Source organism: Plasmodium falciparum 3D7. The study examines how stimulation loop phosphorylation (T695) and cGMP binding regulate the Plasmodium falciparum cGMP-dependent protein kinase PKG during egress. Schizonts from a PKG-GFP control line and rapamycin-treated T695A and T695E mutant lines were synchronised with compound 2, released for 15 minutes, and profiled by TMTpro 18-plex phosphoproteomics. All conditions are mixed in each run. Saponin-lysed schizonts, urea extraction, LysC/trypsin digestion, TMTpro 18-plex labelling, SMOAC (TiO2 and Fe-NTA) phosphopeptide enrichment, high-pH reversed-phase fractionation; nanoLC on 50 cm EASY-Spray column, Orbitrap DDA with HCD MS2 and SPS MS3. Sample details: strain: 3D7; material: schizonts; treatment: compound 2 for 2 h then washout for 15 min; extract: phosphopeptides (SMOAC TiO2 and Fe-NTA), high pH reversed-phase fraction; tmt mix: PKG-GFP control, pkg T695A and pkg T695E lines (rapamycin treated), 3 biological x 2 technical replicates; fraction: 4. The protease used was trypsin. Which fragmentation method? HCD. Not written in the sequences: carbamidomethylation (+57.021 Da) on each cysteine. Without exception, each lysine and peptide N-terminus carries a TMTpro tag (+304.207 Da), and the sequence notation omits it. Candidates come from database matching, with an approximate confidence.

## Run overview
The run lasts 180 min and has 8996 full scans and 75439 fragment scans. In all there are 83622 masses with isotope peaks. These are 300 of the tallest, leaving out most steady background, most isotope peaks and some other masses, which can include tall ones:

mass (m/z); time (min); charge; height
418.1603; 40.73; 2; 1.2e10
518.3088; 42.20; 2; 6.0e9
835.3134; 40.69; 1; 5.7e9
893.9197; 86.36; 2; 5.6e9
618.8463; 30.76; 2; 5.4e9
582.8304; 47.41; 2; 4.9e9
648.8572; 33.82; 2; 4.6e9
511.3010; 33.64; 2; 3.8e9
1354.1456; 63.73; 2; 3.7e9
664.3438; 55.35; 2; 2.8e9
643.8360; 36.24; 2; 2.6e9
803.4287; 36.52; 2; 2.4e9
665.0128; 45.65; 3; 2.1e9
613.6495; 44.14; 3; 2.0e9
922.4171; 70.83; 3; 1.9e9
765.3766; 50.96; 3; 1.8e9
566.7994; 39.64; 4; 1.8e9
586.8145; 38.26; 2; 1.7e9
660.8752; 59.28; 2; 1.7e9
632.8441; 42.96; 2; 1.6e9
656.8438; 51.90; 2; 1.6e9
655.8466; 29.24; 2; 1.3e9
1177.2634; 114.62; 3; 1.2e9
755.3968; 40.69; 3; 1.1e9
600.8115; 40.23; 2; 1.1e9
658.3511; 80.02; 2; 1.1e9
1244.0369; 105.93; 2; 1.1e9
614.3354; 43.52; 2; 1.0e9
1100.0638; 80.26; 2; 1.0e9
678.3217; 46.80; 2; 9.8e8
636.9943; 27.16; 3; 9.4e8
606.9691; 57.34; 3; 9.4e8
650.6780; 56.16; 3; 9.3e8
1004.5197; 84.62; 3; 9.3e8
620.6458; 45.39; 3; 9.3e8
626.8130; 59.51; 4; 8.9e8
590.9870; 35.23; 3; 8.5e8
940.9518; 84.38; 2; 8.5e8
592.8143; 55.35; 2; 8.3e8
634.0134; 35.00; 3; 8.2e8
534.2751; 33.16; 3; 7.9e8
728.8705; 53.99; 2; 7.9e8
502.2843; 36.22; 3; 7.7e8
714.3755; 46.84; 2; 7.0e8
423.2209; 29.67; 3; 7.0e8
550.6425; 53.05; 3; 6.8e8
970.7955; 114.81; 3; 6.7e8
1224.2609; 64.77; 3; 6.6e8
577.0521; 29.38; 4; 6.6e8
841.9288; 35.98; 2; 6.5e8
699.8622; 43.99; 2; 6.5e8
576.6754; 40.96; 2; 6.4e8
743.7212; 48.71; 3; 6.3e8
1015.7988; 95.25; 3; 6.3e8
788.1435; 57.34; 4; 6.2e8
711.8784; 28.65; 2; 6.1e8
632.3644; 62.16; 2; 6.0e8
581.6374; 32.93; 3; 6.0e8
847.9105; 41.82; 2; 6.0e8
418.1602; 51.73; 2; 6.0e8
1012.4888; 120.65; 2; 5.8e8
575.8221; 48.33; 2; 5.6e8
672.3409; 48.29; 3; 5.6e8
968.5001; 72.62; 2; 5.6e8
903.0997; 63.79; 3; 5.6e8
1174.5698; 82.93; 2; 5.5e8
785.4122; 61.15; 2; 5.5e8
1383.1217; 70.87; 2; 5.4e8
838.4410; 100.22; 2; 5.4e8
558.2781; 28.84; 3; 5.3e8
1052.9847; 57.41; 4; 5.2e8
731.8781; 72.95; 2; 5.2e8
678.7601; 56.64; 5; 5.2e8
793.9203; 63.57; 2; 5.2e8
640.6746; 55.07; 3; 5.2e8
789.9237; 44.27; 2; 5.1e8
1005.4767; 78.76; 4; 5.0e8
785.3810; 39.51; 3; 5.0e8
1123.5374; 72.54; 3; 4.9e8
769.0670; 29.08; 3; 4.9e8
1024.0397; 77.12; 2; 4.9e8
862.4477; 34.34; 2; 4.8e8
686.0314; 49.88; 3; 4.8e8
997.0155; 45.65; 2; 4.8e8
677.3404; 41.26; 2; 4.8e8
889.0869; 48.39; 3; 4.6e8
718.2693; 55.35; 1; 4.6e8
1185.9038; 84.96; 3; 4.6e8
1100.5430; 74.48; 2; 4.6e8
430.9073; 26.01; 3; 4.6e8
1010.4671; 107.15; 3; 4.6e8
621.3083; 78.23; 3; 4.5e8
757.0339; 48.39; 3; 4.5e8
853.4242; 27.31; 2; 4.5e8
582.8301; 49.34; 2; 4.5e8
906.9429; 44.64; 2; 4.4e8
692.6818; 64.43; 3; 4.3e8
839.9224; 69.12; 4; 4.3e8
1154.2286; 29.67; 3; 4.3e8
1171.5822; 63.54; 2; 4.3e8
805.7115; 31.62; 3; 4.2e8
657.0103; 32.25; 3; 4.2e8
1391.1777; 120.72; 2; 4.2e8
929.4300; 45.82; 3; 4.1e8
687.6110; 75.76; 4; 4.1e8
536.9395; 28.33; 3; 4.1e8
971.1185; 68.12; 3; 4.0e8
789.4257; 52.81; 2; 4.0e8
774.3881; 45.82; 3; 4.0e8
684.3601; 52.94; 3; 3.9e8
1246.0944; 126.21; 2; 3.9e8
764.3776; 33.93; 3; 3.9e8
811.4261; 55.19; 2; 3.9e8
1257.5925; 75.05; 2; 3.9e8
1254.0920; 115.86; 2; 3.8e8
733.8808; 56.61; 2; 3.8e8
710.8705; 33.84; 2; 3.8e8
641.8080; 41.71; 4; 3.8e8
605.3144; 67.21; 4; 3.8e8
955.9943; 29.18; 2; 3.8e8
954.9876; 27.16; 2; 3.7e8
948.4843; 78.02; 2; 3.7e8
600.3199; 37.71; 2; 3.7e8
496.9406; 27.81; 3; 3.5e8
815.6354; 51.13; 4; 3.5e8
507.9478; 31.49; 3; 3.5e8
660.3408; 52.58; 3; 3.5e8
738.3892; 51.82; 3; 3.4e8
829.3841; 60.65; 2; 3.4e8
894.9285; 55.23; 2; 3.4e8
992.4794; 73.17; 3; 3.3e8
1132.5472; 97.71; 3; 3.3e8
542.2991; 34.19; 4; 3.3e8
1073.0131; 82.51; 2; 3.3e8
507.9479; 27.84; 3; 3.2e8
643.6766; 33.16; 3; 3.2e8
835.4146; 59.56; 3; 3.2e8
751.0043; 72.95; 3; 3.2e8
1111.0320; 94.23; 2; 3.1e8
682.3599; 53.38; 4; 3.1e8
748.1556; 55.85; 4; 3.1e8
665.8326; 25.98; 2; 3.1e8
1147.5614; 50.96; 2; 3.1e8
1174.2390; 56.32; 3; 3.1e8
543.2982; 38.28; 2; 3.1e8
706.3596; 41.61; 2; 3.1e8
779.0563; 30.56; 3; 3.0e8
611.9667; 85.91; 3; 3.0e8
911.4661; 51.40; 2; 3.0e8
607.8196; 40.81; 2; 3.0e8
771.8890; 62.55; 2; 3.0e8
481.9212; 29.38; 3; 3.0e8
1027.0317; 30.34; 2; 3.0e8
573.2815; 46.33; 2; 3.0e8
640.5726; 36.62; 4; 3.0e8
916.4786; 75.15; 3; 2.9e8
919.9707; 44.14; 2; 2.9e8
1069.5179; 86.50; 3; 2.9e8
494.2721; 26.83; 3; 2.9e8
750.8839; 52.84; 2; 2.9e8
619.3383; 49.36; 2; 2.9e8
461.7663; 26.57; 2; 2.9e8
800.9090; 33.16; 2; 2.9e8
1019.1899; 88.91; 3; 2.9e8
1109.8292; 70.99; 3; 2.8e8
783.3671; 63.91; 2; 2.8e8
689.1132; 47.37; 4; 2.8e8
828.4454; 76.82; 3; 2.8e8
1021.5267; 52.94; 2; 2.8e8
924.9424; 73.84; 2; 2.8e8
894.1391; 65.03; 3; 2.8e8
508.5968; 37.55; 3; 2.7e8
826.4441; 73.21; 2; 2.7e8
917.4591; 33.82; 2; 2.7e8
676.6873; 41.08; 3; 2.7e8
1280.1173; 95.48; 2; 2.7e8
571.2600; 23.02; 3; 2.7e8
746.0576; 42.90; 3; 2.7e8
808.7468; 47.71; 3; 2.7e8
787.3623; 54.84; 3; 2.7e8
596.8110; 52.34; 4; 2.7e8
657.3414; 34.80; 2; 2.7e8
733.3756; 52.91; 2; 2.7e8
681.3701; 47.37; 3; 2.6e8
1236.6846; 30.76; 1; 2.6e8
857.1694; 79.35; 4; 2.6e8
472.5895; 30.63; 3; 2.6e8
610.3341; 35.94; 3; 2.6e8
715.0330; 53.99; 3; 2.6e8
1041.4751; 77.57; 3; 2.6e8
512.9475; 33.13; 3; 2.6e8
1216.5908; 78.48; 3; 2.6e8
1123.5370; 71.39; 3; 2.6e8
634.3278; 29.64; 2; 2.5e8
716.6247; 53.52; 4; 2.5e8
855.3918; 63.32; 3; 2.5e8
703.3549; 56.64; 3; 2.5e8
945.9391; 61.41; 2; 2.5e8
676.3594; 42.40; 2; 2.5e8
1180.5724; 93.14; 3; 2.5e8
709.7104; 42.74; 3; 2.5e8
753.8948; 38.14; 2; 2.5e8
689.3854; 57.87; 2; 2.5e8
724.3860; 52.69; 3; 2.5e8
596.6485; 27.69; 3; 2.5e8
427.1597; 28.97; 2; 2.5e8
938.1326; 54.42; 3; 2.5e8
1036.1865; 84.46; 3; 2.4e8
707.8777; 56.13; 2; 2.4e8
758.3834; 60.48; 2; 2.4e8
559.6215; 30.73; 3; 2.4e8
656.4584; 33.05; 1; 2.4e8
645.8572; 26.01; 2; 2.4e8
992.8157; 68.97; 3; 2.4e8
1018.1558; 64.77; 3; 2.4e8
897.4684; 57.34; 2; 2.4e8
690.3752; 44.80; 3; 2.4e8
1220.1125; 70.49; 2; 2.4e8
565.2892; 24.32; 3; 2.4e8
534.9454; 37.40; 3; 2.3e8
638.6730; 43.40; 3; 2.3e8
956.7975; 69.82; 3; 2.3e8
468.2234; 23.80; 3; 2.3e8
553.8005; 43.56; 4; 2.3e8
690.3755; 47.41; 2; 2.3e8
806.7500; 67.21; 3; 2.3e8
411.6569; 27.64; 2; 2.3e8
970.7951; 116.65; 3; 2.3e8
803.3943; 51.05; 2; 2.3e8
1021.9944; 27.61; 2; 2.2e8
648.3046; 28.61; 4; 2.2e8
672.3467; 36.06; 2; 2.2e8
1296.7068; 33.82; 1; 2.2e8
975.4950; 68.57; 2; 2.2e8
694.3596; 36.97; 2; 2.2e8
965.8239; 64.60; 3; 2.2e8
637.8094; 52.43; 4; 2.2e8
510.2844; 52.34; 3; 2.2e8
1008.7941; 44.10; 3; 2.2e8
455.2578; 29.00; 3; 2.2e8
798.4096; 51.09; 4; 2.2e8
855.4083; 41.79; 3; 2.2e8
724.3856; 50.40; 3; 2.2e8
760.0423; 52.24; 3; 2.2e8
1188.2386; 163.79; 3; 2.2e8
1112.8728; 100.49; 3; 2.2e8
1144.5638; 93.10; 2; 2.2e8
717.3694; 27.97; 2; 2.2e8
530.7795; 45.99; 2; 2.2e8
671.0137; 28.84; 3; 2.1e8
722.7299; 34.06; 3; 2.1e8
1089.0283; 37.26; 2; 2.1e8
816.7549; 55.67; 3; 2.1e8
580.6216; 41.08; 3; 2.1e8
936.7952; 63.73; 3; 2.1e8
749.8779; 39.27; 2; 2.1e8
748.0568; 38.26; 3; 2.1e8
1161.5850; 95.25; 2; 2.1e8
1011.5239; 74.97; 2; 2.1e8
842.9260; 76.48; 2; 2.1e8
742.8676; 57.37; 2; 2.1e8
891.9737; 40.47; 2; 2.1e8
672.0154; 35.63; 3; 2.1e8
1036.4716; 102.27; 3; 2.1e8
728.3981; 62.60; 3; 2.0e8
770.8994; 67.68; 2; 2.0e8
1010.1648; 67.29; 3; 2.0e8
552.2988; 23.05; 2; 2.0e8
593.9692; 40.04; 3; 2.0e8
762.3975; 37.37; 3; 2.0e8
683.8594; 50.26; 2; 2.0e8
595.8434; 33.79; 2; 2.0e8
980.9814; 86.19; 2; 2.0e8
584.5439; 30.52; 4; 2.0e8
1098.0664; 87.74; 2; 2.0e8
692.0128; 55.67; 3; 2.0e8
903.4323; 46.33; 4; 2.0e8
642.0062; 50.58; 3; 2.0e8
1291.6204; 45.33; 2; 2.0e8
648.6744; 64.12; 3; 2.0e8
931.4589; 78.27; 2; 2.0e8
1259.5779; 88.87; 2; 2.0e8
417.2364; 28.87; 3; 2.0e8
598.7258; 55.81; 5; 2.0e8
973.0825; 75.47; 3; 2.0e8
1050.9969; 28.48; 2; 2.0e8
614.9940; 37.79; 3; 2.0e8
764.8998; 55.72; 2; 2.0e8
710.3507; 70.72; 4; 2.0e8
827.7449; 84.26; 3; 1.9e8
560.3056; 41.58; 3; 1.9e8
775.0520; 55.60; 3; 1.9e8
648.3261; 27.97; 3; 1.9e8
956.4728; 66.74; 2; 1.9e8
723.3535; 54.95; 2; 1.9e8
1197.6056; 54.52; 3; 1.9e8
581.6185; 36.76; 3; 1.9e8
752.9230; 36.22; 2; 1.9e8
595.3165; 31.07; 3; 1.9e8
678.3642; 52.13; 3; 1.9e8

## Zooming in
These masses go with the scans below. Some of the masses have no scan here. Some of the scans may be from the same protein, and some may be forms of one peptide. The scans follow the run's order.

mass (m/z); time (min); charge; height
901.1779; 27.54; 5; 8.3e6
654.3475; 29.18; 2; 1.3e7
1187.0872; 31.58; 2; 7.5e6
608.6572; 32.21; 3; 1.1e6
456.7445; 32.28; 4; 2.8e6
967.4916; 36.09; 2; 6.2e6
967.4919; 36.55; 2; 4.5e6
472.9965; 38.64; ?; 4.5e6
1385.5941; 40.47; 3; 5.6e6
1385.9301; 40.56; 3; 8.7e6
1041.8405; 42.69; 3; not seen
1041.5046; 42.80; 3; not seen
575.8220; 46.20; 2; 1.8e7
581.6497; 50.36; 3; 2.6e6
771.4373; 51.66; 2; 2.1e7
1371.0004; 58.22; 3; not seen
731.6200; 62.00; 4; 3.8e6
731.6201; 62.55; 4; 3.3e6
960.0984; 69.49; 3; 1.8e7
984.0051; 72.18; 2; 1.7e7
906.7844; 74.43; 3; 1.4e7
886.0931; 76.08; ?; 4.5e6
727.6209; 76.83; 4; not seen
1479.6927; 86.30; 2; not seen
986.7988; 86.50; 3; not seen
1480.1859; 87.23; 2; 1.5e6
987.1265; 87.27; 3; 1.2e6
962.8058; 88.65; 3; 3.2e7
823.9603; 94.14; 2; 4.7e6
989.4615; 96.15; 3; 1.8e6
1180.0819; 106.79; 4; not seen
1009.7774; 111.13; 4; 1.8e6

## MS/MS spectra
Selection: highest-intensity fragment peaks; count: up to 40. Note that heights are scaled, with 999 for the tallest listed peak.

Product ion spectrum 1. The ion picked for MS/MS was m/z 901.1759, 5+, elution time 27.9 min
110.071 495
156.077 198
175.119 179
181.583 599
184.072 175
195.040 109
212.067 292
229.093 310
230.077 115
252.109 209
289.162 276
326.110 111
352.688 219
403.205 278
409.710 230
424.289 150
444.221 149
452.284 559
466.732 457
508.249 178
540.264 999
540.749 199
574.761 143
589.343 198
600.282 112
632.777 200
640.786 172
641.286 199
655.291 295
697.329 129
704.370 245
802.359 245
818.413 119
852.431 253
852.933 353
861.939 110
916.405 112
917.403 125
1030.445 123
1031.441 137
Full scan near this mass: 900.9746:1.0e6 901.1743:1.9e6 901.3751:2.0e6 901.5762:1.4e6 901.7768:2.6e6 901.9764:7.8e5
Ion assignments: none made
Call: unknown

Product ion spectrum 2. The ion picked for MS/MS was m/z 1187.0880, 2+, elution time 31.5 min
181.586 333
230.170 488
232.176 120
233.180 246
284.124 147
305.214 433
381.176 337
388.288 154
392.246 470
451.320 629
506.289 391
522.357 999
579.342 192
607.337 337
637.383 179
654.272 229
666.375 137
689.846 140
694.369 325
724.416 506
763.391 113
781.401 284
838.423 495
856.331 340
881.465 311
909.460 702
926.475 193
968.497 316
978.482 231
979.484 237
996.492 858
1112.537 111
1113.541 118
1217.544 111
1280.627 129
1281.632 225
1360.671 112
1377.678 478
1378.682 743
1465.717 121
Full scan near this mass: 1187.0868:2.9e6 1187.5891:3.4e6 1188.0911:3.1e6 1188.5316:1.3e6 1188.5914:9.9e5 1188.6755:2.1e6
Ion assignments:
* 284.124 = int(PAD)
* 305.214 = cleaved tag
* 381.176 = int(PPAD)
* 392.246 = b_1
* 451.320 = y_1
* 506.289 = b_2
* 522.357 = y_2
* 579.342 = a_3
* 607.337 = b_3
* 637.383 = y_3
* 666.375 = a_4
* 694.369 = b_4
* 724.416 = y_4
* 763.391 = b_5-H2O
* 781.401 = b_5
* 838.423 = b_6
* 881.465 = a_7
* 909.460 = b_7
* 926.475 = y_6
* 968.497 = a_8
* 978.482 = b_8-H2O
* 979.484 = b_8-H2O 13C
* 996.492 = b_8
* 1112.537 = y_8
* 1113.541 = y_8 13C
* 1280.627 = y_10
* 1377.678 = y_11
* 1378.682 = y_11 13C
Call: SNTSSGASPPADASDSDAK
Est. probability: 0.99
Source protein: Merozoite surface protein 1 (MSP1, Q8I0U8)

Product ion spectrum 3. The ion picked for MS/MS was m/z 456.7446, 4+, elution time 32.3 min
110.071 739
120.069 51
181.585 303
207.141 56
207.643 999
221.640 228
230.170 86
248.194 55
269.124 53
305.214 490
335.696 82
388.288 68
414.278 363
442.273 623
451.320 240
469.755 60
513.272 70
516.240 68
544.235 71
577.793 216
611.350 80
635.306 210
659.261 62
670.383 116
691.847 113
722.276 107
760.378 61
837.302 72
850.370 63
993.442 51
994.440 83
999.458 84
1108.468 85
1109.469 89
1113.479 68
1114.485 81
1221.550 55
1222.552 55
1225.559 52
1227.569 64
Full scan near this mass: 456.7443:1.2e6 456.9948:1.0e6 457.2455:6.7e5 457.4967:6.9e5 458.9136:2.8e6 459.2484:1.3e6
Ion assignments:
* 110.071 = imm H
* 221.640 = b_1^2
* 305.214 = cleaved tag
* 335.696 = b_3^2
* 414.278 = a_1
* 442.273 = b_1
* 451.320 = y_1
* 469.755 = b_5-NH3^2
* 513.272 = y_5^2
* 544.235 = int(EREE)
* 577.793 = y_6^2
* 611.350 = y_2
* 635.306 = y_7^2
* 670.383 = b_3
* 691.847 = y_8^2
Call: HLDEREECK
Est. probability: 0.99
Source protein: Merozoite surface protein 1 (MSP1, Q8I0U8)

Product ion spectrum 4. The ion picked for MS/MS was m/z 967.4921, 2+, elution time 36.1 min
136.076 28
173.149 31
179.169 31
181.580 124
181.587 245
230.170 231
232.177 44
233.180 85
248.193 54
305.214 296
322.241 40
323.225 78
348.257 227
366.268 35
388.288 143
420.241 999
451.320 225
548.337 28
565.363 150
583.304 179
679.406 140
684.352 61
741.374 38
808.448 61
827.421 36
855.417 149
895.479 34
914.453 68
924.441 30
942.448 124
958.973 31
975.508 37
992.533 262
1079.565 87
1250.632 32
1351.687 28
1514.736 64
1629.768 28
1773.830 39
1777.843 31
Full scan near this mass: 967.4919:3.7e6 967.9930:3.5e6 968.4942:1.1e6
Ion assignments:
* 136.076 = imm Y
* 305.214 = cleaved tag
* 420.241 = b_1
* 451.320 = y_1
* 548.337 = y_2-NH3
* 565.363 = y_2
* 583.304 = b_2
* 679.406 = y_3
* 684.352 = b_3
* 741.374 = b_4
* 808.448 = y_4
* 827.421 = a_5
* 855.417 = b_5
* 895.479 = y_5
* 914.453 = a_6
* 924.441 = b_6-H2O
* 942.448 = b_6
* 958.973 = parent-NH3^2
* 975.508 = y_6-NH3
* 992.533 = y_6
* 1079.565 = y_7
* 1250.632 = y_9
* 1351.687 = y_10
* 1514.736 = y_11
Call: N(deam)YTGNSPSENNK
Est. probability: 0.99
Source protein: Merozoite surface protein 1 (MSP1, Q8I0U8)

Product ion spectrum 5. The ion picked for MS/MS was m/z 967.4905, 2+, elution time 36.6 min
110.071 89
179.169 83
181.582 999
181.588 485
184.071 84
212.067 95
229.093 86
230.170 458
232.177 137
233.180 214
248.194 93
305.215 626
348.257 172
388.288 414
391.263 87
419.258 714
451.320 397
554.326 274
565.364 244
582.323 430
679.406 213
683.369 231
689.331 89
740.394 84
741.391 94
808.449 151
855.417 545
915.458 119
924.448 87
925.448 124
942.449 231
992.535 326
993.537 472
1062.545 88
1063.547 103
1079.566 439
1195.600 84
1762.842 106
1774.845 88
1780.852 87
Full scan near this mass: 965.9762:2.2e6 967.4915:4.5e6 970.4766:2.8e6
Same precursor as scan 4. A modification may sit on another residue here, which would move the fragments between the two sites. Recurring here: that scan's b_5, b_6, y_1, y_2, y_3, y_4, y_6 and y_7.
Ion assignments:
* 229.093 = int(NN)
* 305.215 = cleaved tag
* 391.263 = a_1
* 419.258 = b_1
* 451.320 = y_1
* 554.326 = a_2
* 565.364 = y_2
* 582.323 = b_2
* 679.406 = y_3
* 683.369 = b_3
* 740.394 = b_4
* 808.449 = y_4
* 855.417 = b_5
* 924.448 = b_6-H2O
* 942.449 = b_6
* 992.535 = y_6
* 1062.545 = y_7-NH3
* 1063.547 = y_7-NH3 13C
* 1079.566 = y_7
Call: NYTGN(deam)SPSENNK
Est. probability: 0.90
Source protein: Merozoite surface protein 1 (MSP1, Q8I0U8)

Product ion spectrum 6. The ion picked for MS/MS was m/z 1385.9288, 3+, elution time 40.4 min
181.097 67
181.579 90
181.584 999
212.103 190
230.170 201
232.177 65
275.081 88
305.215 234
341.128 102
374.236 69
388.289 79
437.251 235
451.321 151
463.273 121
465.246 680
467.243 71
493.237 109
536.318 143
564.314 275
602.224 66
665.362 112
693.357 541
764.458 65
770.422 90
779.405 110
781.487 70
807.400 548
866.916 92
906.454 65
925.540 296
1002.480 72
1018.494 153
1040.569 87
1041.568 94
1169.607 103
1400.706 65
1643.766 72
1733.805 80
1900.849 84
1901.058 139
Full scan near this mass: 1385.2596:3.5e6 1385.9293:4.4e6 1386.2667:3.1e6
Ion assignments:
* 212.103 = int(NP)
* 275.081 = int(CN)
* 305.215 = cleaved tag
* 437.251 = a_1
* 451.321 = y_1
* 463.273 = y_6^2
* 465.246 = b_1
* 536.318 = a_2
* 564.314 = b_2
* 602.224 = int(PTCNE)
* 665.362 = a_3
* 693.357 = b_3
* 764.458 = y_4-NH3
* 779.405 = a_4
* 781.487 = y_4
* 807.400 = b_4
* 925.540 = y_6
* 1018.494 = b_6
* 1040.569 = y_7
* 1041.568 = y_7 13C
* 1169.607 = y_8
* 1643.766 = y_12-NH3
* 1900.849 = y_15-NH3
Call: CVENPNPTCNENNGGCDADATCTEEDSGSSRK selected as M+2
Est. probability: 0.60
Alternative assignments: CVENPNPTCNENN(deam)GGCDADATCTEEDSGSSRK selected as M+1, probability 0.20
A deamidated peptide is hard to tell from a heavier isotope of the unmodified one.
Source protein: Merozoite surface protein 1 (MSP1, Q8I0U8), if the peptide is right

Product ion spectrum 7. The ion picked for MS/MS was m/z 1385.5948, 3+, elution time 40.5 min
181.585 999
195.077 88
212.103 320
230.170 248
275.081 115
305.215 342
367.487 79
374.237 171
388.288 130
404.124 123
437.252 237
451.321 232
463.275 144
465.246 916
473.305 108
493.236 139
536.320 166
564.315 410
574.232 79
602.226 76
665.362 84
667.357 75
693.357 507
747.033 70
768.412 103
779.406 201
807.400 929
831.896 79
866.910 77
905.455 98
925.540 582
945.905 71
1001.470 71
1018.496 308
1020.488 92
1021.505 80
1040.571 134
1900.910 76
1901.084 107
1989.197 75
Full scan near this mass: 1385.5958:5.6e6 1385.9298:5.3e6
Ion assignments:
* 212.103 = int(NP)
* 275.081 = int(CN)
* 305.215 = cleaved tag
* 404.124 = int(CNE)
* 437.252 = a_1
* 451.321 = y_1
* 463.275 = y_6^2
* 465.246 = b_1
* 536.320 = a_2
* 564.315 = b_2
* 602.226 = int(PTCNE)
* 665.362 = a_3
* 693.357 = b_3
* 779.406 = a_4
* 807.400 = b_4
* 925.540 = y_6
* 1001.470 = b_6-NH3
* 1018.496 = b_6
* 1040.571 = y_7
Call: CVENPNPTCNENNGGCDADATCTEEDSGSSRK selected as M+1
Est. probability: 0.65
Alternative assignments: CVENPNPTCNENN(deam)GGCDADATCTEEDSGSSRK, probability 0.15
A deamidated peptide is hard to tell from a heavier isotope of the unmodified one.
Source protein: Merozoite surface protein 1 (MSP1, Q8I0U8), if the peptide is right

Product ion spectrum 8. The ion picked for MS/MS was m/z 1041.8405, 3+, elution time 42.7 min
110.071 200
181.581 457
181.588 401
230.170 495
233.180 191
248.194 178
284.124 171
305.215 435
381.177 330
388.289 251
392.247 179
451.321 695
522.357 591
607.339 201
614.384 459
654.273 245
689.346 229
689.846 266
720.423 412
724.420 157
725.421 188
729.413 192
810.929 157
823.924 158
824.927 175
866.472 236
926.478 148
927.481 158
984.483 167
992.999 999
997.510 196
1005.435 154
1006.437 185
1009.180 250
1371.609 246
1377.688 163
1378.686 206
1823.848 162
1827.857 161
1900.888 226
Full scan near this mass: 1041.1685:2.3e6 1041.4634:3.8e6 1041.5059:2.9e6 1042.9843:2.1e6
Ion assignments:
* 284.124 = int(PAD)
* 305.215 = cleaved tag
* 381.177 = int(PPAD)
* 392.247 = b_1
* 451.321 = y_1
* 522.357 = y_2
* 607.339 = b_3
* 689.346 = y_11^2
* 689.846 = y_11^2 13C
* 720.423 = b_4
* 724.420 = y_4
* 725.421 = y_4 13C
* 823.924 = b_14-H3PO4^2
* 926.478 = y_6
* 927.481 = y_6 13C
* 997.510 = y_7
* 1377.688 = y_11
* 1378.686 = y_11 13C
Call: SNTLPRSNTSSGAS(ph)PPADASDSDAK selected as M+2
Est. probability: 0.65
Alternative assignments: SNTLPRSNTS(ph)SGASPPADASDSDAK selected as M+2, probability 0.10; SNTLPRSNTSS(ph)GASPPADASDSDAK selected as M+2, probability 0.10; SNTLPRS(ph)NTSSGASPPADASDSDAK selected as M+2, probability 0.05
Localization is not certain.
Source protein: Merozoite surface protein 1 (MSP1, Q8I0U8)

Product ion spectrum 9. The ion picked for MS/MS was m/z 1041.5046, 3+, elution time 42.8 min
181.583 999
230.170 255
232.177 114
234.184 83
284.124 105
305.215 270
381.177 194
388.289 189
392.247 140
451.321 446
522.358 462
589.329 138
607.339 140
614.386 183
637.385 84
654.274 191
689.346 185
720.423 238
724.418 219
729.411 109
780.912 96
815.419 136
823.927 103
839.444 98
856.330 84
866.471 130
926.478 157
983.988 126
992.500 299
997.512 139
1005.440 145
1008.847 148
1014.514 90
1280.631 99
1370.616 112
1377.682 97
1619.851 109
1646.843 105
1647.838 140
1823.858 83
Ion assignments:
* 284.124 = int(PAD)
* 305.215 = cleaved tag
* 381.177 = int(PPAD)
* 392.247 = b_1
* 451.321 = y_1
* 522.358 = y_2
* 589.329 = b_3-H2O
* 607.339 = b_3
* 637.385 = y_3
* 689.346 = y_11^2
* 720.423 = b_4
* 724.418 = y_4
* 823.927 = b_14-H3PO4^2
* 839.444 = y_5
* 926.478 = y_6
* 997.512 = y_7
* 1280.631 = y_10
* 1377.682 = y_11
* 1646.843 = b_14-H3PO4
* 1647.838 = b_14-H3PO4 13C
* 1823.858 = b_15-H2O
Call: SNTLPRSNTSSGAS(ph)PPADASDSDAK selected as M+1
Est. probability: 0.60
Alternative assignments: SNTLPRSNTSS(ph)GASPPADASDSDAK selected as M+1, probability 0.10; SNTLPRSNTS(ph)SGASPPADASDSDAK selected as M+1, probability 0.10; SNTLPRS(ph)NTSSGASPPADASDSDAK selected as M+1, probability 0.10
Localization is not certain.
Source protein: Merozoite surface protein 1 (MSP1, Q8I0U8)

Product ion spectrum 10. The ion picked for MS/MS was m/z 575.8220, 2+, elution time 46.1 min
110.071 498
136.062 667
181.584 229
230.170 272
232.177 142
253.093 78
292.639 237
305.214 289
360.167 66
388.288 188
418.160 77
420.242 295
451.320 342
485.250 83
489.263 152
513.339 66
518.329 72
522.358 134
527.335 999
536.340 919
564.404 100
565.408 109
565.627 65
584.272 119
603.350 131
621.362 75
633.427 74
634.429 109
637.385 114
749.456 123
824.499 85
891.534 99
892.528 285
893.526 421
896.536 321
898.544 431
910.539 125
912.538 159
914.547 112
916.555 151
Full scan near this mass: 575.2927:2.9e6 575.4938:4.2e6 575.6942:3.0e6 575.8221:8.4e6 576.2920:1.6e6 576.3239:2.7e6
Ion assignments: none made
Call: not identified

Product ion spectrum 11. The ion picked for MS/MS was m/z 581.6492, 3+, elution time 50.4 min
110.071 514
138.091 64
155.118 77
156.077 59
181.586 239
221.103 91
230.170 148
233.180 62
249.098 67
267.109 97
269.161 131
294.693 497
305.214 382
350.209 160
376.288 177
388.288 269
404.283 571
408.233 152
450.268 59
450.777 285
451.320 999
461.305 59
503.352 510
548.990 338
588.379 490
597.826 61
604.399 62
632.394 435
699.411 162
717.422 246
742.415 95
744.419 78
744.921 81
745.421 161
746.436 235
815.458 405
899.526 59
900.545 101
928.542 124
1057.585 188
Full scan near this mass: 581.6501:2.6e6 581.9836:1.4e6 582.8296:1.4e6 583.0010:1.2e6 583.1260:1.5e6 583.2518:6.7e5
Ion assignments:
* 110.071 = imm H
* 249.098 = int(EH-H2O)
* 267.109 = int(EH)
* 294.693 = y_2^2
* 305.214 = cleaved tag
* 350.209 = y_3-H2O^2
* 376.288 = a_1
* 404.283 = b_1
* 450.268 = y_5-H3PO4^2
* 451.320 = y_1
* 503.352 = b_2
* 548.990 = parent-H3PO4^3
* 588.379 = y_2
* 597.826 = b_8-H3PO4^2
* 604.399 = a_3
* 632.394 = b_3
* 699.411 = y_3-H2O
* 717.422 = y_3
* 746.436 = b_4
* 815.458 = b_5-H3PO4
* 899.526 = y_5-H3PO4
* 928.542 = b_6-H3PO4
* 1057.585 = b_7-H3PO4
Call: VVENS(ph)IEHK
Est. probability: 0.99
Source protein: Merozoite surface protein 1 (MSP1, Q8I0U8)

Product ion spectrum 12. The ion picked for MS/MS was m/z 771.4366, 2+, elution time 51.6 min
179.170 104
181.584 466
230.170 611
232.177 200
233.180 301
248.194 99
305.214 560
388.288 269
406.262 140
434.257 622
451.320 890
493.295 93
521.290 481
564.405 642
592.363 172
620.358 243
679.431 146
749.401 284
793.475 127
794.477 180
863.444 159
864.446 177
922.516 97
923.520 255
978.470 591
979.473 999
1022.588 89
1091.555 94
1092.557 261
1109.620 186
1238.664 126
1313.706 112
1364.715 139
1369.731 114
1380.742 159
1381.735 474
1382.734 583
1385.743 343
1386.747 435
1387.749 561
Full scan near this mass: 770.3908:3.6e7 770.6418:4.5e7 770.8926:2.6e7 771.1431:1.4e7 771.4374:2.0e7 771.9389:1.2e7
Ion assignments:
* 305.214 = cleaved tag
* 406.262 = a_1
* 434.257 = b_1
* 451.320 = y_1
* 493.295 = a_2
* 521.290 = b_2
* 564.405 = y_2
* 592.363 = a_3
* 620.358 = b_3
* 679.431 = y_3
* 749.401 = b_4
* 793.475 = y_4
* 863.444 = b_5
* 922.516 = y_5
* 978.470 = b_6
* 1091.555 = b_7
Call: ESVENDIK
Est. probability: 0.99
Source protein: Merozoite surface protein 1 (MSP1, Q8I0U8)

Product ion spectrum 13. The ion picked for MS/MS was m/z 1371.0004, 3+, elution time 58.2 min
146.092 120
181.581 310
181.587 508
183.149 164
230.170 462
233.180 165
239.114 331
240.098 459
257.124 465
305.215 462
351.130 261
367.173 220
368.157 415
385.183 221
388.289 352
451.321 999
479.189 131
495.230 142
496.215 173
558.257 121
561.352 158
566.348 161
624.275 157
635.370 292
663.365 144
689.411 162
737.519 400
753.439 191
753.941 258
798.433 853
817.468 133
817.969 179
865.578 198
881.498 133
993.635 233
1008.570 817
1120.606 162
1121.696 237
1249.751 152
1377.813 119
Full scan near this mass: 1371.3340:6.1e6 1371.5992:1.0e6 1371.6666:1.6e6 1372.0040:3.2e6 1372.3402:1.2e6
Ion assignments:
* 257.124 = int(QQ)
* 305.215 = cleaved tag
* 367.173 = y_3^2
* 385.183 = int(QQQ)
* 451.321 = y_1
* 561.352 = b_4^2
* 566.348 = y_2
* 635.370 = y_3-H3PO4
* 689.411 = b_6^2
* 737.519 = b_1
* 753.439 = b_7^2
* 753.941 = b_7^2 13C
* 798.433 = y_4-H3PO4
* 817.468 = b_8^2
* 817.969 = b_8^2 13C
* 865.578 = b_2
* 881.498 = b_9^2
* 993.635 = b_3
* 1008.570 = y_6-H3PO4
* 1121.696 = b_4
* 1249.751 = b_5
* 1377.813 = b_6
Call: KQQQQQQQQQQQQNDDEEEPIYS(ph)DK
Est. probability: 0.99
Source protein: AP-1 complex subunit gamma, putative (PF3D7_1455500, Q8IKS3)

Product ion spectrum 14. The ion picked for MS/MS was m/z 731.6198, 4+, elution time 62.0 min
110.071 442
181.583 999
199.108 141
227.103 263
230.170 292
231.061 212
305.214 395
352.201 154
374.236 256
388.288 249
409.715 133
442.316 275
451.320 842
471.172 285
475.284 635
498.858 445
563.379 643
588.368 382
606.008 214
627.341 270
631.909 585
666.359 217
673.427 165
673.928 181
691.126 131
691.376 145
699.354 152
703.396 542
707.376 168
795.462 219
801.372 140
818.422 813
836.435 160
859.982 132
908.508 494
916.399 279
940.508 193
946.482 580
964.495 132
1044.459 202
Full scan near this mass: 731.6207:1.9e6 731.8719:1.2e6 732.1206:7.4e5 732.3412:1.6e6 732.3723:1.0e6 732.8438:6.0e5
Ion assignments:
* 110.071 = imm H
* 199.108 = int(PE-CO)
* 227.103 = int(PE)
* 231.061 = int(DD)
* 305.214 = cleaved tag
* 442.316 = y_2^2
* 451.320 = y_1
* 471.172 = int(PEED)
* 475.284 = b_2-H3PO4
* 498.858 = y_3^2
* 563.379 = y_4^2
* 588.368 = b_3-H3PO4
* 627.341 = y_10^3
* 631.909 = y_5^2
* 703.396 = b_4-H3PO4
* 801.372 = b_4
* 818.422 = b_5-H3PO4
* 908.508 = y_10-CH4SO^2
* 916.399 = b_5
* 940.508 = y_10^2
* 946.482 = b_6-H3PO4
* 1044.459 = b_6
Call: S(ph)TLDDQPEEDM(ox)HEIKK
Est. probability: 0.90
Alternative assignments: ST(ph)LDDQPEEDM(ox)HEIKK, probability 0.05
Localization is not certain.
Source protein: Golgi re-assembly stacking protein 2 (PF3D7_1017300.2, Q8IJM6)

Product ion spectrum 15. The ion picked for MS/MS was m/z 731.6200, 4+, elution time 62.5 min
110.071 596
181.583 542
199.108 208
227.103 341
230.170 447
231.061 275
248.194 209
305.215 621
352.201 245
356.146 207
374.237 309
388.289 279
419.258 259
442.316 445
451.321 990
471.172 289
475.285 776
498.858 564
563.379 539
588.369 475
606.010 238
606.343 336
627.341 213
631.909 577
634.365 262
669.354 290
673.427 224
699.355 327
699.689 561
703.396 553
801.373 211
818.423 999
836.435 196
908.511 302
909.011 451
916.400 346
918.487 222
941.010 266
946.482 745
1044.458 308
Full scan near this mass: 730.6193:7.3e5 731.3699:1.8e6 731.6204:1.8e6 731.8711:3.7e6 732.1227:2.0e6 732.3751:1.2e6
Same precursor as scan 14 and at about the same time. The peaks in common include that scan's b_5, b_6, y_1, y_2^2, y_3^2, y_4^2, y_5^2 and y_10^3.
Ion assignments:
* 110.071 = imm H
* 199.108 = int(PE-CO)
* 227.103 = int(PE)
* 231.061 = int(DD)
* 305.215 = cleaved tag
* 356.146 = int(PEE)
* 442.316 = y_2^2
* 451.321 = y_1
* 471.172 = int(PEED)
* 475.285 = b_2-H3PO4
* 498.858 = y_3^2
* 563.379 = y_4^2
* 588.369 = b_3-H3PO4
* 627.341 = y_10^3
* 631.909 = y_5^2
* 703.396 = b_4-H3PO4
* 801.373 = b_4
* 818.423 = b_5-H3PO4
* 916.400 = b_5
* 946.482 = b_6-H3PO4
* 1044.458 = b_6
Call: S(ph)TLDDQPEEDM(ox)HEIKK
Est. probability: 0.85
Alternative assignments: ST(ph)LDDQPEEDM(ox)HEIKK, probability 0.15
Localization is not certain.
Source protein: Golgi re-assembly stacking protein 2 (PF3D7_1017300.2, Q8IJM6)

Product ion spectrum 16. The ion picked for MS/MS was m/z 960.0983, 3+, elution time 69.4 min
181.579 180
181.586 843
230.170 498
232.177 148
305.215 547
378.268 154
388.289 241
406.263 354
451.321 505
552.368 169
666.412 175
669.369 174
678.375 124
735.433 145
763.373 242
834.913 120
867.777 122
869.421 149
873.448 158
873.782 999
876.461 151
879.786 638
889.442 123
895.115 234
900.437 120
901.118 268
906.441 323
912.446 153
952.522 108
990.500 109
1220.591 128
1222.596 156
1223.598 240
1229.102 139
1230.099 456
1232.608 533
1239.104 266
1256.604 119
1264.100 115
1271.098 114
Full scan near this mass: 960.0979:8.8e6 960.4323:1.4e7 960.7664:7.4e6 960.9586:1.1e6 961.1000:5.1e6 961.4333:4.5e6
Ion assignments:
* 305.215 = cleaved tag
* 378.268 = a_1
* 406.263 = b_1
* 451.321 = y_1
* 552.368 = y_2
* 666.412 = y_3
* 735.433 = y_4-H3PO4
* 763.373 = b_4-CH4SO
* 876.461 = b_5-CH4SO
* 990.500 = b_6-CH4SO
Call: TM(ox)CNINY(ph)EGATRSFS(ph)NTK
Est. probability: 0.30
Alternative assignments: TM(ox)CNINYEGATRS(ph)FS(ph)NTK, probability 0.30; TM(ox)CNINYEGAT(ph)RSFS(ph)NTK, probability 0.15; T(ph)M(ox)CNINYEGATRSFS(ph)NTK, probability 0.10
Localization is not certain.
Source protein: AP-1 complex subunit gamma, putative (PF3D7_1455500, Q8IKS3)

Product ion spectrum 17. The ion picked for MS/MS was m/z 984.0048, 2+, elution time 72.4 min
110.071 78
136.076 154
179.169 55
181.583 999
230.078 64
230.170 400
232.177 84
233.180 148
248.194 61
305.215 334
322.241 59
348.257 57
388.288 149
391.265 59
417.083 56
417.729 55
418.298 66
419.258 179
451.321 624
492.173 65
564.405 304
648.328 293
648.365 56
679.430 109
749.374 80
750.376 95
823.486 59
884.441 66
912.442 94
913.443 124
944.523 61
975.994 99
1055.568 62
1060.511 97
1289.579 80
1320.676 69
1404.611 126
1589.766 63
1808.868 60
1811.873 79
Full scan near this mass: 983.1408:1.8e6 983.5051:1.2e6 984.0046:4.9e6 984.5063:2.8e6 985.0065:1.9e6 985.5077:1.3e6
Ion assignments:
* 136.076 = imm Y
* 305.215 = cleaved tag
* 391.265 = a_1
* 419.258 = b_1
* 451.321 = y_1
* 492.173 = int(FNDD)
* 564.405 = y_2
* 648.328 = b_3
* 679.430 = y_3
* 749.374 = b_4
* 884.441 = a_5
* 912.442 = b_5
* 1055.568 = y_6
Call: NNDTYFNDDIK
Est. probability: 0.99
Source protein: Merozoite surface protein 1 (MSP1, Q8I0U8)

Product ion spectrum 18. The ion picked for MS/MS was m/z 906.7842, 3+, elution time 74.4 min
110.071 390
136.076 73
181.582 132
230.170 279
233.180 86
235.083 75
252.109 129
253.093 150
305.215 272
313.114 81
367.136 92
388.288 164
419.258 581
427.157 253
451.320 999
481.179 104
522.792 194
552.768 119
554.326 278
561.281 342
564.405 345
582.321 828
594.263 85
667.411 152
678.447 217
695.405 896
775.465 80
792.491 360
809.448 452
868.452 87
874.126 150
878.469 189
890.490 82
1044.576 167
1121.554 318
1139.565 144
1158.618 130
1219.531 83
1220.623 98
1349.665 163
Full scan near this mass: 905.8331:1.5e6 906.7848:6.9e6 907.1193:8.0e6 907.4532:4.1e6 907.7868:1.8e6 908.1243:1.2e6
Ion assignments:
* 110.071 = imm H
* 136.076 = imm Y
* 252.109 = int(NH)
* 253.093 = int(HD)
* 305.215 = cleaved tag
* 367.136 = int(NHD)
* 419.258 = b_1
* 451.320 = y_1
* 481.179 = int(NHDN)
* 522.792 = y_6^2
* 554.326 = a_2
* 564.405 = y_2
* 582.321 = b_2
* 667.411 = a_3
* 678.447 = y_3
* 695.405 = b_3
* 775.465 = y_4-NH3
* 792.491 = y_4
* 809.448 = b_4
* 874.126 = parent-H3PO4^3
* 878.469 = b_5-H3PO4
* 890.490 = y_5-NH3
* 1044.576 = y_6
* 1121.554 = b_7-H3PO4
* 1158.618 = y_7
* 1219.531 = b_7
* 1220.623 = b_8-H3PO4
* 1349.665 = b_9-H3PO4
Call: NYINS(ph)QDVELNHDNNIK
Est. probability: 0.99
Source protein: Golgi re-assembly stacking protein 2 (PF3D7_1017300.2, Q8IJM6)

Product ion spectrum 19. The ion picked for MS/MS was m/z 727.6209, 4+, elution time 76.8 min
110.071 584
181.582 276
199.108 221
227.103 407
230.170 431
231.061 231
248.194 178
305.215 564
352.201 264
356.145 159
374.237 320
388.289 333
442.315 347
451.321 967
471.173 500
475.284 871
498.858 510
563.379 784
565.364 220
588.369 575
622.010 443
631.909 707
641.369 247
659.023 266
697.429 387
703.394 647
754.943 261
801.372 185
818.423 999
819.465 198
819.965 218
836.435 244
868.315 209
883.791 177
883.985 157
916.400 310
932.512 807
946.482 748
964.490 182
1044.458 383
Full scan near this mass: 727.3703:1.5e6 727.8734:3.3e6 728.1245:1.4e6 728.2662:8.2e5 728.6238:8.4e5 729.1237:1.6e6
Compared with scan 14, this peptide measures about 16.00 Da lighter. The peaks in common include that scan's b_4, b_5, b_6, y_1, y_2^2, y_3^2, y_4^2 and y_5^2. Moved by the same mass, divided by the ion's charge: scan 14's y_10^2 to 932.512, y_10^3 to 622.010.
Ion assignments:
* 110.071 = imm H
* 199.108 = int(PE-CO)
* 227.103 = int(PE)
* 231.061 = int(DD)
* 305.215 = cleaved tag
* 356.145 = int(PEE)
* 442.315 = y_2^2
* 451.321 = y_1
* 471.173 = int(PEED)
* 475.284 = b_2-H3PO4
* 498.858 = y_3^2
* 563.379 = y_4^2
* 588.369 = b_3-H3PO4
* 622.010 = y_10^3
* 631.909 = y_5^2
* 697.429 = y_6^2
* 703.394 = b_4-H3PO4
* 754.943 = y_7^2
* 801.372 = b_4
* 818.423 = b_5-H3PO4
* 819.465 = y_8^2
* 819.965 = y_8^2 13C
* 883.985 = y_9^2
* 916.400 = b_5
* 932.512 = y_10^2
* 946.482 = b_6-H3PO4
* 1044.458 = b_6
Call: S(ph)TLDDQPEEDMHEIKK
Est. probability: 0.90
Alternative assignments: ST(ph)LDDQPEEDMHEIKK, probability 0.10
Localization is not certain.
Source protein: Golgi re-assembly stacking protein 2 (PF3D7_1017300.2, Q8IJM6)

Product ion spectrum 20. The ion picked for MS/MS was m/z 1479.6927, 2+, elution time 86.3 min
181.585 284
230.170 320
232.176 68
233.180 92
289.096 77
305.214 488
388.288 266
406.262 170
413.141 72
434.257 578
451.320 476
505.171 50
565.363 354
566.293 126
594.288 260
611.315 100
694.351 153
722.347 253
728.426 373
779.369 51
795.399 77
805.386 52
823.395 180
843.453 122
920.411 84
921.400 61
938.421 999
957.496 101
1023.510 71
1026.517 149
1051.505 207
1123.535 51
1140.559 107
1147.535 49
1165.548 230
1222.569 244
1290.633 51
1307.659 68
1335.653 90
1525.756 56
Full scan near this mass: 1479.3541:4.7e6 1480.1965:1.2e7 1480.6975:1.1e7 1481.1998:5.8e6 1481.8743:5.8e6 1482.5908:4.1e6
Ion assignments:
* 289.096 = int(CQ)
* 305.214 = cleaved tag
* 406.262 = a_1
* 434.257 = b_1
* 451.320 = y_1
* 505.171 = int(CQTD)
* 565.363 = y_2
* 566.293 = a_2
* 594.288 = b_2
* 694.351 = a_3
* 722.347 = b_3
* 728.426 = y_3
* 795.399 = a_4
* 805.386 = b_4-H2O
* 823.395 = b_4
* 843.453 = y_4
* 920.411 = b_5-H2O
* 921.400 = b_5-NH3
* 938.421 = b_5
* 957.496 = y_5
* 1023.510 = a_6
* 1026.517 = y_6-H3PO4
* 1051.505 = b_6
* 1140.559 = y_7-H3PO4
* 1147.535 = b_7-H2O
* 1165.548 = b_7
* 1222.569 = b_8
* 1307.659 = a_9
* 1335.653 = b_9
* 1525.756 = y_11-H3PO4
Call: ECQTDLNGIGTNLNS(ph)NDYNK
Est. probability: 0.99
Source protein: Translation initiation factor SUI1, putative (PF3D7_0907600, Q8I375)

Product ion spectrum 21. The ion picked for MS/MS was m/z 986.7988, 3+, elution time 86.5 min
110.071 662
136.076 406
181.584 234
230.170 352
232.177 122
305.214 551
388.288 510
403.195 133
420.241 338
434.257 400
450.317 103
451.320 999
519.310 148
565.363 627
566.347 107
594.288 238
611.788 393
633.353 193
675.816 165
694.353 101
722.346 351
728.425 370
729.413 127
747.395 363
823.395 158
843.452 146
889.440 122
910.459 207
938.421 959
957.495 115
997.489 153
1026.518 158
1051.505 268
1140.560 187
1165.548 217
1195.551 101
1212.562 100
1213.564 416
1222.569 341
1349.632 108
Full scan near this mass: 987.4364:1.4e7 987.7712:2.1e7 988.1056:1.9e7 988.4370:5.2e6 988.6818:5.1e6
The same neutral mass as scan 20, at another charge and at about the same time. Shared peaks include that scan's b_6, b_7, b_8, y_1, y_2, y_3, y_4 and y_5.
Ion assignments:
* 136.076 = imm Y
* 305.214 = cleaved tag
* 434.257 = b_1
* 451.320 = y_1
* 565.363 = y_2
* 594.288 = b_2
* 694.353 = a_3
* 722.346 = b_3
* 728.425 = y_3
* 823.395 = b_4
* 843.452 = y_4
* 938.421 = b_5
* 957.495 = y_5
* 1026.518 = y_6-H3PO4
* 1051.505 = b_6
* 1140.560 = y_7-H3PO4
* 1165.548 = b_7
* 1222.569 = b_8
Call: ECQTDLNGIGTNLNS(ph)NDYNK
Est. probability: 0.99
Source protein: Translation initiation factor SUI1, putative (PF3D7_0907600, Q8I375)

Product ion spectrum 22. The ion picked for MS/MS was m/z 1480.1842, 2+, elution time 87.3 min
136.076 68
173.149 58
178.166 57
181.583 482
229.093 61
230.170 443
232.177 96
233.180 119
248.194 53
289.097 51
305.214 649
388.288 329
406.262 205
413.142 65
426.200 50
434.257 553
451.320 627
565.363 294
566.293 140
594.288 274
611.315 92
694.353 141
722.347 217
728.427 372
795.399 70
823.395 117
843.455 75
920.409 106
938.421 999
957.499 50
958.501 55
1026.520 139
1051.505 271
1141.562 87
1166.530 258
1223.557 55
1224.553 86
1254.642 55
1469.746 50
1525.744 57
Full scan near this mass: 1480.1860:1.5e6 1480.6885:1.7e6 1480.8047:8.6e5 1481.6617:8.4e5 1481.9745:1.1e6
Relative to scan 21, this peptide measures about 0.98 Da heavier. Shared peaks include that scan's b_4, b_5, b_6, y_1, y_2, y_3, y_4 and y_5. Moved by the same mass: that scan's b_7 to 1166.530, b_8 to 1223.557.
Ion assignments:
* 136.076 = imm Y
* 289.097 = int(CQ)
* 305.214 = cleaved tag
* 406.262 = a_1
* 434.257 = b_1
* 451.320 = y_1
* 565.363 = y_2
* 566.293 = a_2
* 594.288 = b_2
* 694.353 = a_3
* 722.347 = b_3
* 728.427 = y_3
* 795.399 = a_4
* 823.395 = b_4
* 843.455 = y_4
* 920.409 = b_5-H2O
* 938.421 = b_5
* 957.499 = y_5
* 958.501 = y_5 13C
* 1026.520 = y_6-H2O
* 1051.505 = b_6
* 1166.530 = b_7
* 1223.557 = b_8
Call: ECQTDLN(deam)GIGT(ph)NLNSNDYNK
Est. probability: 0.90
Source protein: Translation initiation factor SUI1, putative (PF3D7_0907600, Q8I375)

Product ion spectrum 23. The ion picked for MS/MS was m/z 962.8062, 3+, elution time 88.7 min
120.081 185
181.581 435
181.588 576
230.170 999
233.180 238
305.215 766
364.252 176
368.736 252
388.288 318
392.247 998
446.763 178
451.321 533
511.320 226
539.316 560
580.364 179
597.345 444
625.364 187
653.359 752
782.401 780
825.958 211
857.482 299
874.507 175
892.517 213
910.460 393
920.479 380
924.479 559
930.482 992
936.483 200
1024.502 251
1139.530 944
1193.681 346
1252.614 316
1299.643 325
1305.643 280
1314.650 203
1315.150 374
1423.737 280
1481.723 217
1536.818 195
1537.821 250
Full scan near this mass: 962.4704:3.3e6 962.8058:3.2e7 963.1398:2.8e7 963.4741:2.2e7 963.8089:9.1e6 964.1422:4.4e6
Ion assignments:
* 120.081 = imm F
* 305.215 = cleaved tag
* 364.252 = a_1
* 368.736 = y_3^2
* 392.247 = b_1
* 446.763 = y_5-H3PO4^2
* 451.321 = y_1
* 511.320 = a_2
* 539.316 = b_2
* 580.364 = y_2
* 597.345 = y_8-H3PO4^2
* 625.364 = a_3
* 653.359 = b_3
* 782.401 = b_4
* 892.517 = y_5-H3PO4
* 910.460 = b_5
* 1024.502 = b_6
* 1139.530 = b_7
* 1193.681 = y_8-H3PO4
* 1252.614 = b_8
* 1423.737 = y_10-H3PO4
* 1536.818 = y_11-H3PO4
* 1537.821 = y_11-H3PO4 13C
Call: SFNEQNDILDDTSLSS(ph)REK
Est. probability: 0.70
Alternative assignments: SFNEQNDILDDTSLS(ph)SREK, probability 0.30
Localization is not certain.
Source protein: AP-1 complex subunit gamma, putative (PF3D7_1455500, Q8IKS3)

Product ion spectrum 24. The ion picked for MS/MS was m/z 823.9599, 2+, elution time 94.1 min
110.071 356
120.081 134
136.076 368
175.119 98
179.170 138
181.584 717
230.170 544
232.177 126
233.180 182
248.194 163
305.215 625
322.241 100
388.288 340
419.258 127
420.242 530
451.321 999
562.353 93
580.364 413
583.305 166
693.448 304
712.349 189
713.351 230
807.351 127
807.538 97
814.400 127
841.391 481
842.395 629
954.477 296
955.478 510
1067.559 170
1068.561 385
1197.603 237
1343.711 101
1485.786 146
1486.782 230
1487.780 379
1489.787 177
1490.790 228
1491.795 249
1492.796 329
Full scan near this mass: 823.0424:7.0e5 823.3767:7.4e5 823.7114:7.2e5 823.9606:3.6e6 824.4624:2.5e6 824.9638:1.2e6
Ion assignments:
* 136.076 = imm Y
* 305.215 = cleaved tag
* 420.242 = b_1
* 451.321 = y_1
* 562.353 = y_2-H2O
* 580.364 = y_2
* 583.305 = b_2
* 693.448 = y_3
* 712.349 = b_3
* 841.391 = b_4
* 954.477 = b_5
* 1067.559 = b_6
Call: DYEELLEK
Est. probability: 0.99
Source protein: Merozoite surface protein 1 (MSP1, Q8I0U8)

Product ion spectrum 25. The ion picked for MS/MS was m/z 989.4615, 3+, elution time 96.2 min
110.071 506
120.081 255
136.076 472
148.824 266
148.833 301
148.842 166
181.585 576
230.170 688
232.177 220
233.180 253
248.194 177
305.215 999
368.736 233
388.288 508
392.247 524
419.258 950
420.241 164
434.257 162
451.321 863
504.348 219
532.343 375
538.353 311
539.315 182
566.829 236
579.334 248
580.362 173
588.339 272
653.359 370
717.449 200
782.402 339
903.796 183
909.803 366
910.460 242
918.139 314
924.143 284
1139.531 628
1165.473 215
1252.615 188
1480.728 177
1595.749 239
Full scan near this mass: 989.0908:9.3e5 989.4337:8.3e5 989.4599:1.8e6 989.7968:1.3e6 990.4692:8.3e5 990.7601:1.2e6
Ion assignments:
* 120.081 = imm F
* 305.215 = cleaved tag
* 368.736 = y_3^2
* 392.247 = b_1
* 451.321 = y_1
* 539.315 = b_2
* 580.362 = y_2
* 653.359 = b_3
* 782.402 = b_4
* 910.460 = b_5
* 1139.531 = b_7
* 1252.615 = b_8
* 1480.728 = b_10
* 1595.749 = b_11
Call: SFNEQNDILDDTSLS(ph)S(ph)REK
Est. probability: 0.45
Alternative assignments: SFNEQNDILDDTS(ph)LSS(ph)REK, probability 0.25; SFNEQNDILDDTS(ph)LS(ph)SREK, probability 0.15; SFNEQNDILDDT(ph)SLSS(ph)REK, probability 0.05
Localization is not certain.
Source protein: AP-1 complex subunit gamma, putative (PF3D7_1455500, Q8IKS3)

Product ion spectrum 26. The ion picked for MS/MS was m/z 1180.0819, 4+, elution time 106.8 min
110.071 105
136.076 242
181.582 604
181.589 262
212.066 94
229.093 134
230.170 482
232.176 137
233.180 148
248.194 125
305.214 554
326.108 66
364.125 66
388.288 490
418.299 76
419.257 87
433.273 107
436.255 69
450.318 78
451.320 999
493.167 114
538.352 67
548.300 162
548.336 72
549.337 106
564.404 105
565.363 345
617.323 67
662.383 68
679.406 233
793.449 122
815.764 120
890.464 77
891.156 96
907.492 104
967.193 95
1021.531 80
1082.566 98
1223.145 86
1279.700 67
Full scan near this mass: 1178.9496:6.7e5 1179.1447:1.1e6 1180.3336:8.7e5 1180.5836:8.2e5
Ion assignments: none made
Call: unknown

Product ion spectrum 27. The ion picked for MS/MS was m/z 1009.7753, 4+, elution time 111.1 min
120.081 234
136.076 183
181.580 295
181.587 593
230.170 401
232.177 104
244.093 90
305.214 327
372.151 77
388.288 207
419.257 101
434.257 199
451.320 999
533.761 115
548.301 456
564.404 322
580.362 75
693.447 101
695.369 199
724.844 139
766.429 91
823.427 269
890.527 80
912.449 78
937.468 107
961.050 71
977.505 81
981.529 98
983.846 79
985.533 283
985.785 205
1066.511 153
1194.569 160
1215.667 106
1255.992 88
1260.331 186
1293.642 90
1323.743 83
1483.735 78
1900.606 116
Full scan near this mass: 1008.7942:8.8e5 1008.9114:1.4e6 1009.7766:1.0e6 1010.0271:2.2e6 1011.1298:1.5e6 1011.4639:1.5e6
Ion assignments:
* 120.081 = imm F
* 244.093 = int(NE)
* 305.214 = cleaved tag
* 372.151 = int(QNE)
* 434.257 = b_1
* 451.320 = y_1
* 548.301 = b_2
* 564.404 = y_2
* 693.447 = y_3
* 695.369 = b_3
* 823.427 = b_4
* 890.527 = y_5-H3PO4
* 937.468 = b_5
* 1066.511 = b_6
* 1194.569 = b_7
* 1215.667 = y_8-H3PO4
* 1293.642 = b_8
Call: ENFQNEQVILEDIKREEPNNS(ph)QEIK
Est. probability: 0.99
Source protein: Golgi re-assembly stacking protein 2 (PF3D7_1017300.2, Q8IJM6)

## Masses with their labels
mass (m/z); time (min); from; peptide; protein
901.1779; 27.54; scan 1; unknown; -
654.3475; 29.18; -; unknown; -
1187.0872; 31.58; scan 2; SNTSSGASPPADASDSDAK; MSP1
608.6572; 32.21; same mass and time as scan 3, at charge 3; HLDEREECK; MSP1
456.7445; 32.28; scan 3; HLDEREECK; MSP1
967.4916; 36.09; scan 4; N(deam)YTGNSPSENNK; MSP1
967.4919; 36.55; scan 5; NYTGN(deam)SPSENNK; MSP1
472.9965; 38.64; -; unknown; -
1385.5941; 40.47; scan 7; CVENPNPTCNENNGGCDADATCTEEDSGSSRK selected as M+1 (uncertain); MSP1, if the peptide is right
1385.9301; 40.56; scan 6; CVENPNPTCNENNGGCDADATCTEEDSGSSRK selected as M+2 (uncertain); MSP1, if the peptide is right
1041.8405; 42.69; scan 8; SNTLPRSNTSSGAS(ph)PPADASDSDAK selected as M+2 (site uncertain); MSP1
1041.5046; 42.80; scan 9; SNTLPRSNTSSGAS(ph)PPADASDSDAK selected as M+1 (site uncertain); MSP1
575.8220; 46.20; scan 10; unknown; -
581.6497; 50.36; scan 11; VVENS(ph)IEHK; MSP1
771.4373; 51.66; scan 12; ESVENDIK; MSP1
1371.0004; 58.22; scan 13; KQQQQQQQQQQQQNDDEEEPIYS(ph)DK; AP-1 complex subunit gamma, putative (Q8IKS3)
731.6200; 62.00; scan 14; S(ph)TLDDQPEEDM(ox)HEIKK (site uncertain); Golgi re-assembly stacking protein 2 (Q8IJM6)
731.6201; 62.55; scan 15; S(ph)TLDDQPEEDM(ox)HEIKK (site uncertain); Golgi re-assembly stacking protein 2 (Q8IJM6)
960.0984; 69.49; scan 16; TM(ox)CNINY(ph)EGATRSFS(ph)NTK (site uncertain); AP-1 complex subunit gamma, putative (Q8IKS3)
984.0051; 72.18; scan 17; NNDTYFNDDIK; MSP1
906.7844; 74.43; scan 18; NYINS(ph)QDVELNHDNNIK; Golgi re-assembly stacking protein 2 (Q8IJM6)
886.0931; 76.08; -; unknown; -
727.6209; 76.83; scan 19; S(ph)TLDDQPEEDMHEIKK (site uncertain); Golgi re-assembly stacking protein 2 (Q8IJM6)
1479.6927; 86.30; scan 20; ECQTDLNGIGTNLNS(ph)NDYNK; Translation initiation factor SUI1, putative (Q8I375)
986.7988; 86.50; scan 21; ECQTDLNGIGTNLNS(ph)NDYNK; Translation initiation factor SUI1, putative (Q8I375)
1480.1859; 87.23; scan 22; ECQTDLN(deam)GIGT(ph)NLNSNDYNK; Translation initiation factor SUI1, putative (Q8I375)
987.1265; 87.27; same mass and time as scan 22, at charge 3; ECQTDLN(deam)GIGT(ph)NLNSNDYNK; Translation initiation factor SUI1, putative (Q8I375)
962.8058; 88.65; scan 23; SFNEQNDILDDTSLSS(ph)REK (site uncertain); AP-1 complex subunit gamma, putative (Q8IKS3)
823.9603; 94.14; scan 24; DYEELLEK; MSP1
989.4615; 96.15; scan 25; SFNEQNDILDDTSLS(ph)S(ph)REK (site uncertain); AP-1 complex subunit gamma, putative (Q8IKS3)
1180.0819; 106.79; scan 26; unknown; -
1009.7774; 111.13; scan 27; ENFQNEQVILEDIKREEPNNS(ph)QEIK; Golgi re-assembly stacking protein 2 (Q8IJM6)

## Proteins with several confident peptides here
- Scans 2, 3, 4, 5, 8, 9, 11, 12, 17 and 24: 8 peptides of Merozoite surface protein 1 (MSP1, Q8I0U8). These scans cover residues 114-138, 508-515, 778-786, 1009-1019, 1215-1226, 1432-1439 and 1627-1635 of its 1720 residues. Scans 6 and 7 may belong here too.
- Scans 13, 16, 23 and 25: 3 peptides of AP-1 complex subunit gamma, putative (PF3D7_1455500, Q8IKS3). These scans cover residues 292-328 and 771-795 of its 1081 residues.
- Scans 14, 15, 18, 19 and 27: 3 peptides of Golgi re-assembly stacking protein 2 (PF3D7_1017300.2, Q8IJM6). These scans cover residues 316-332 and 375-415 of its 583 residues.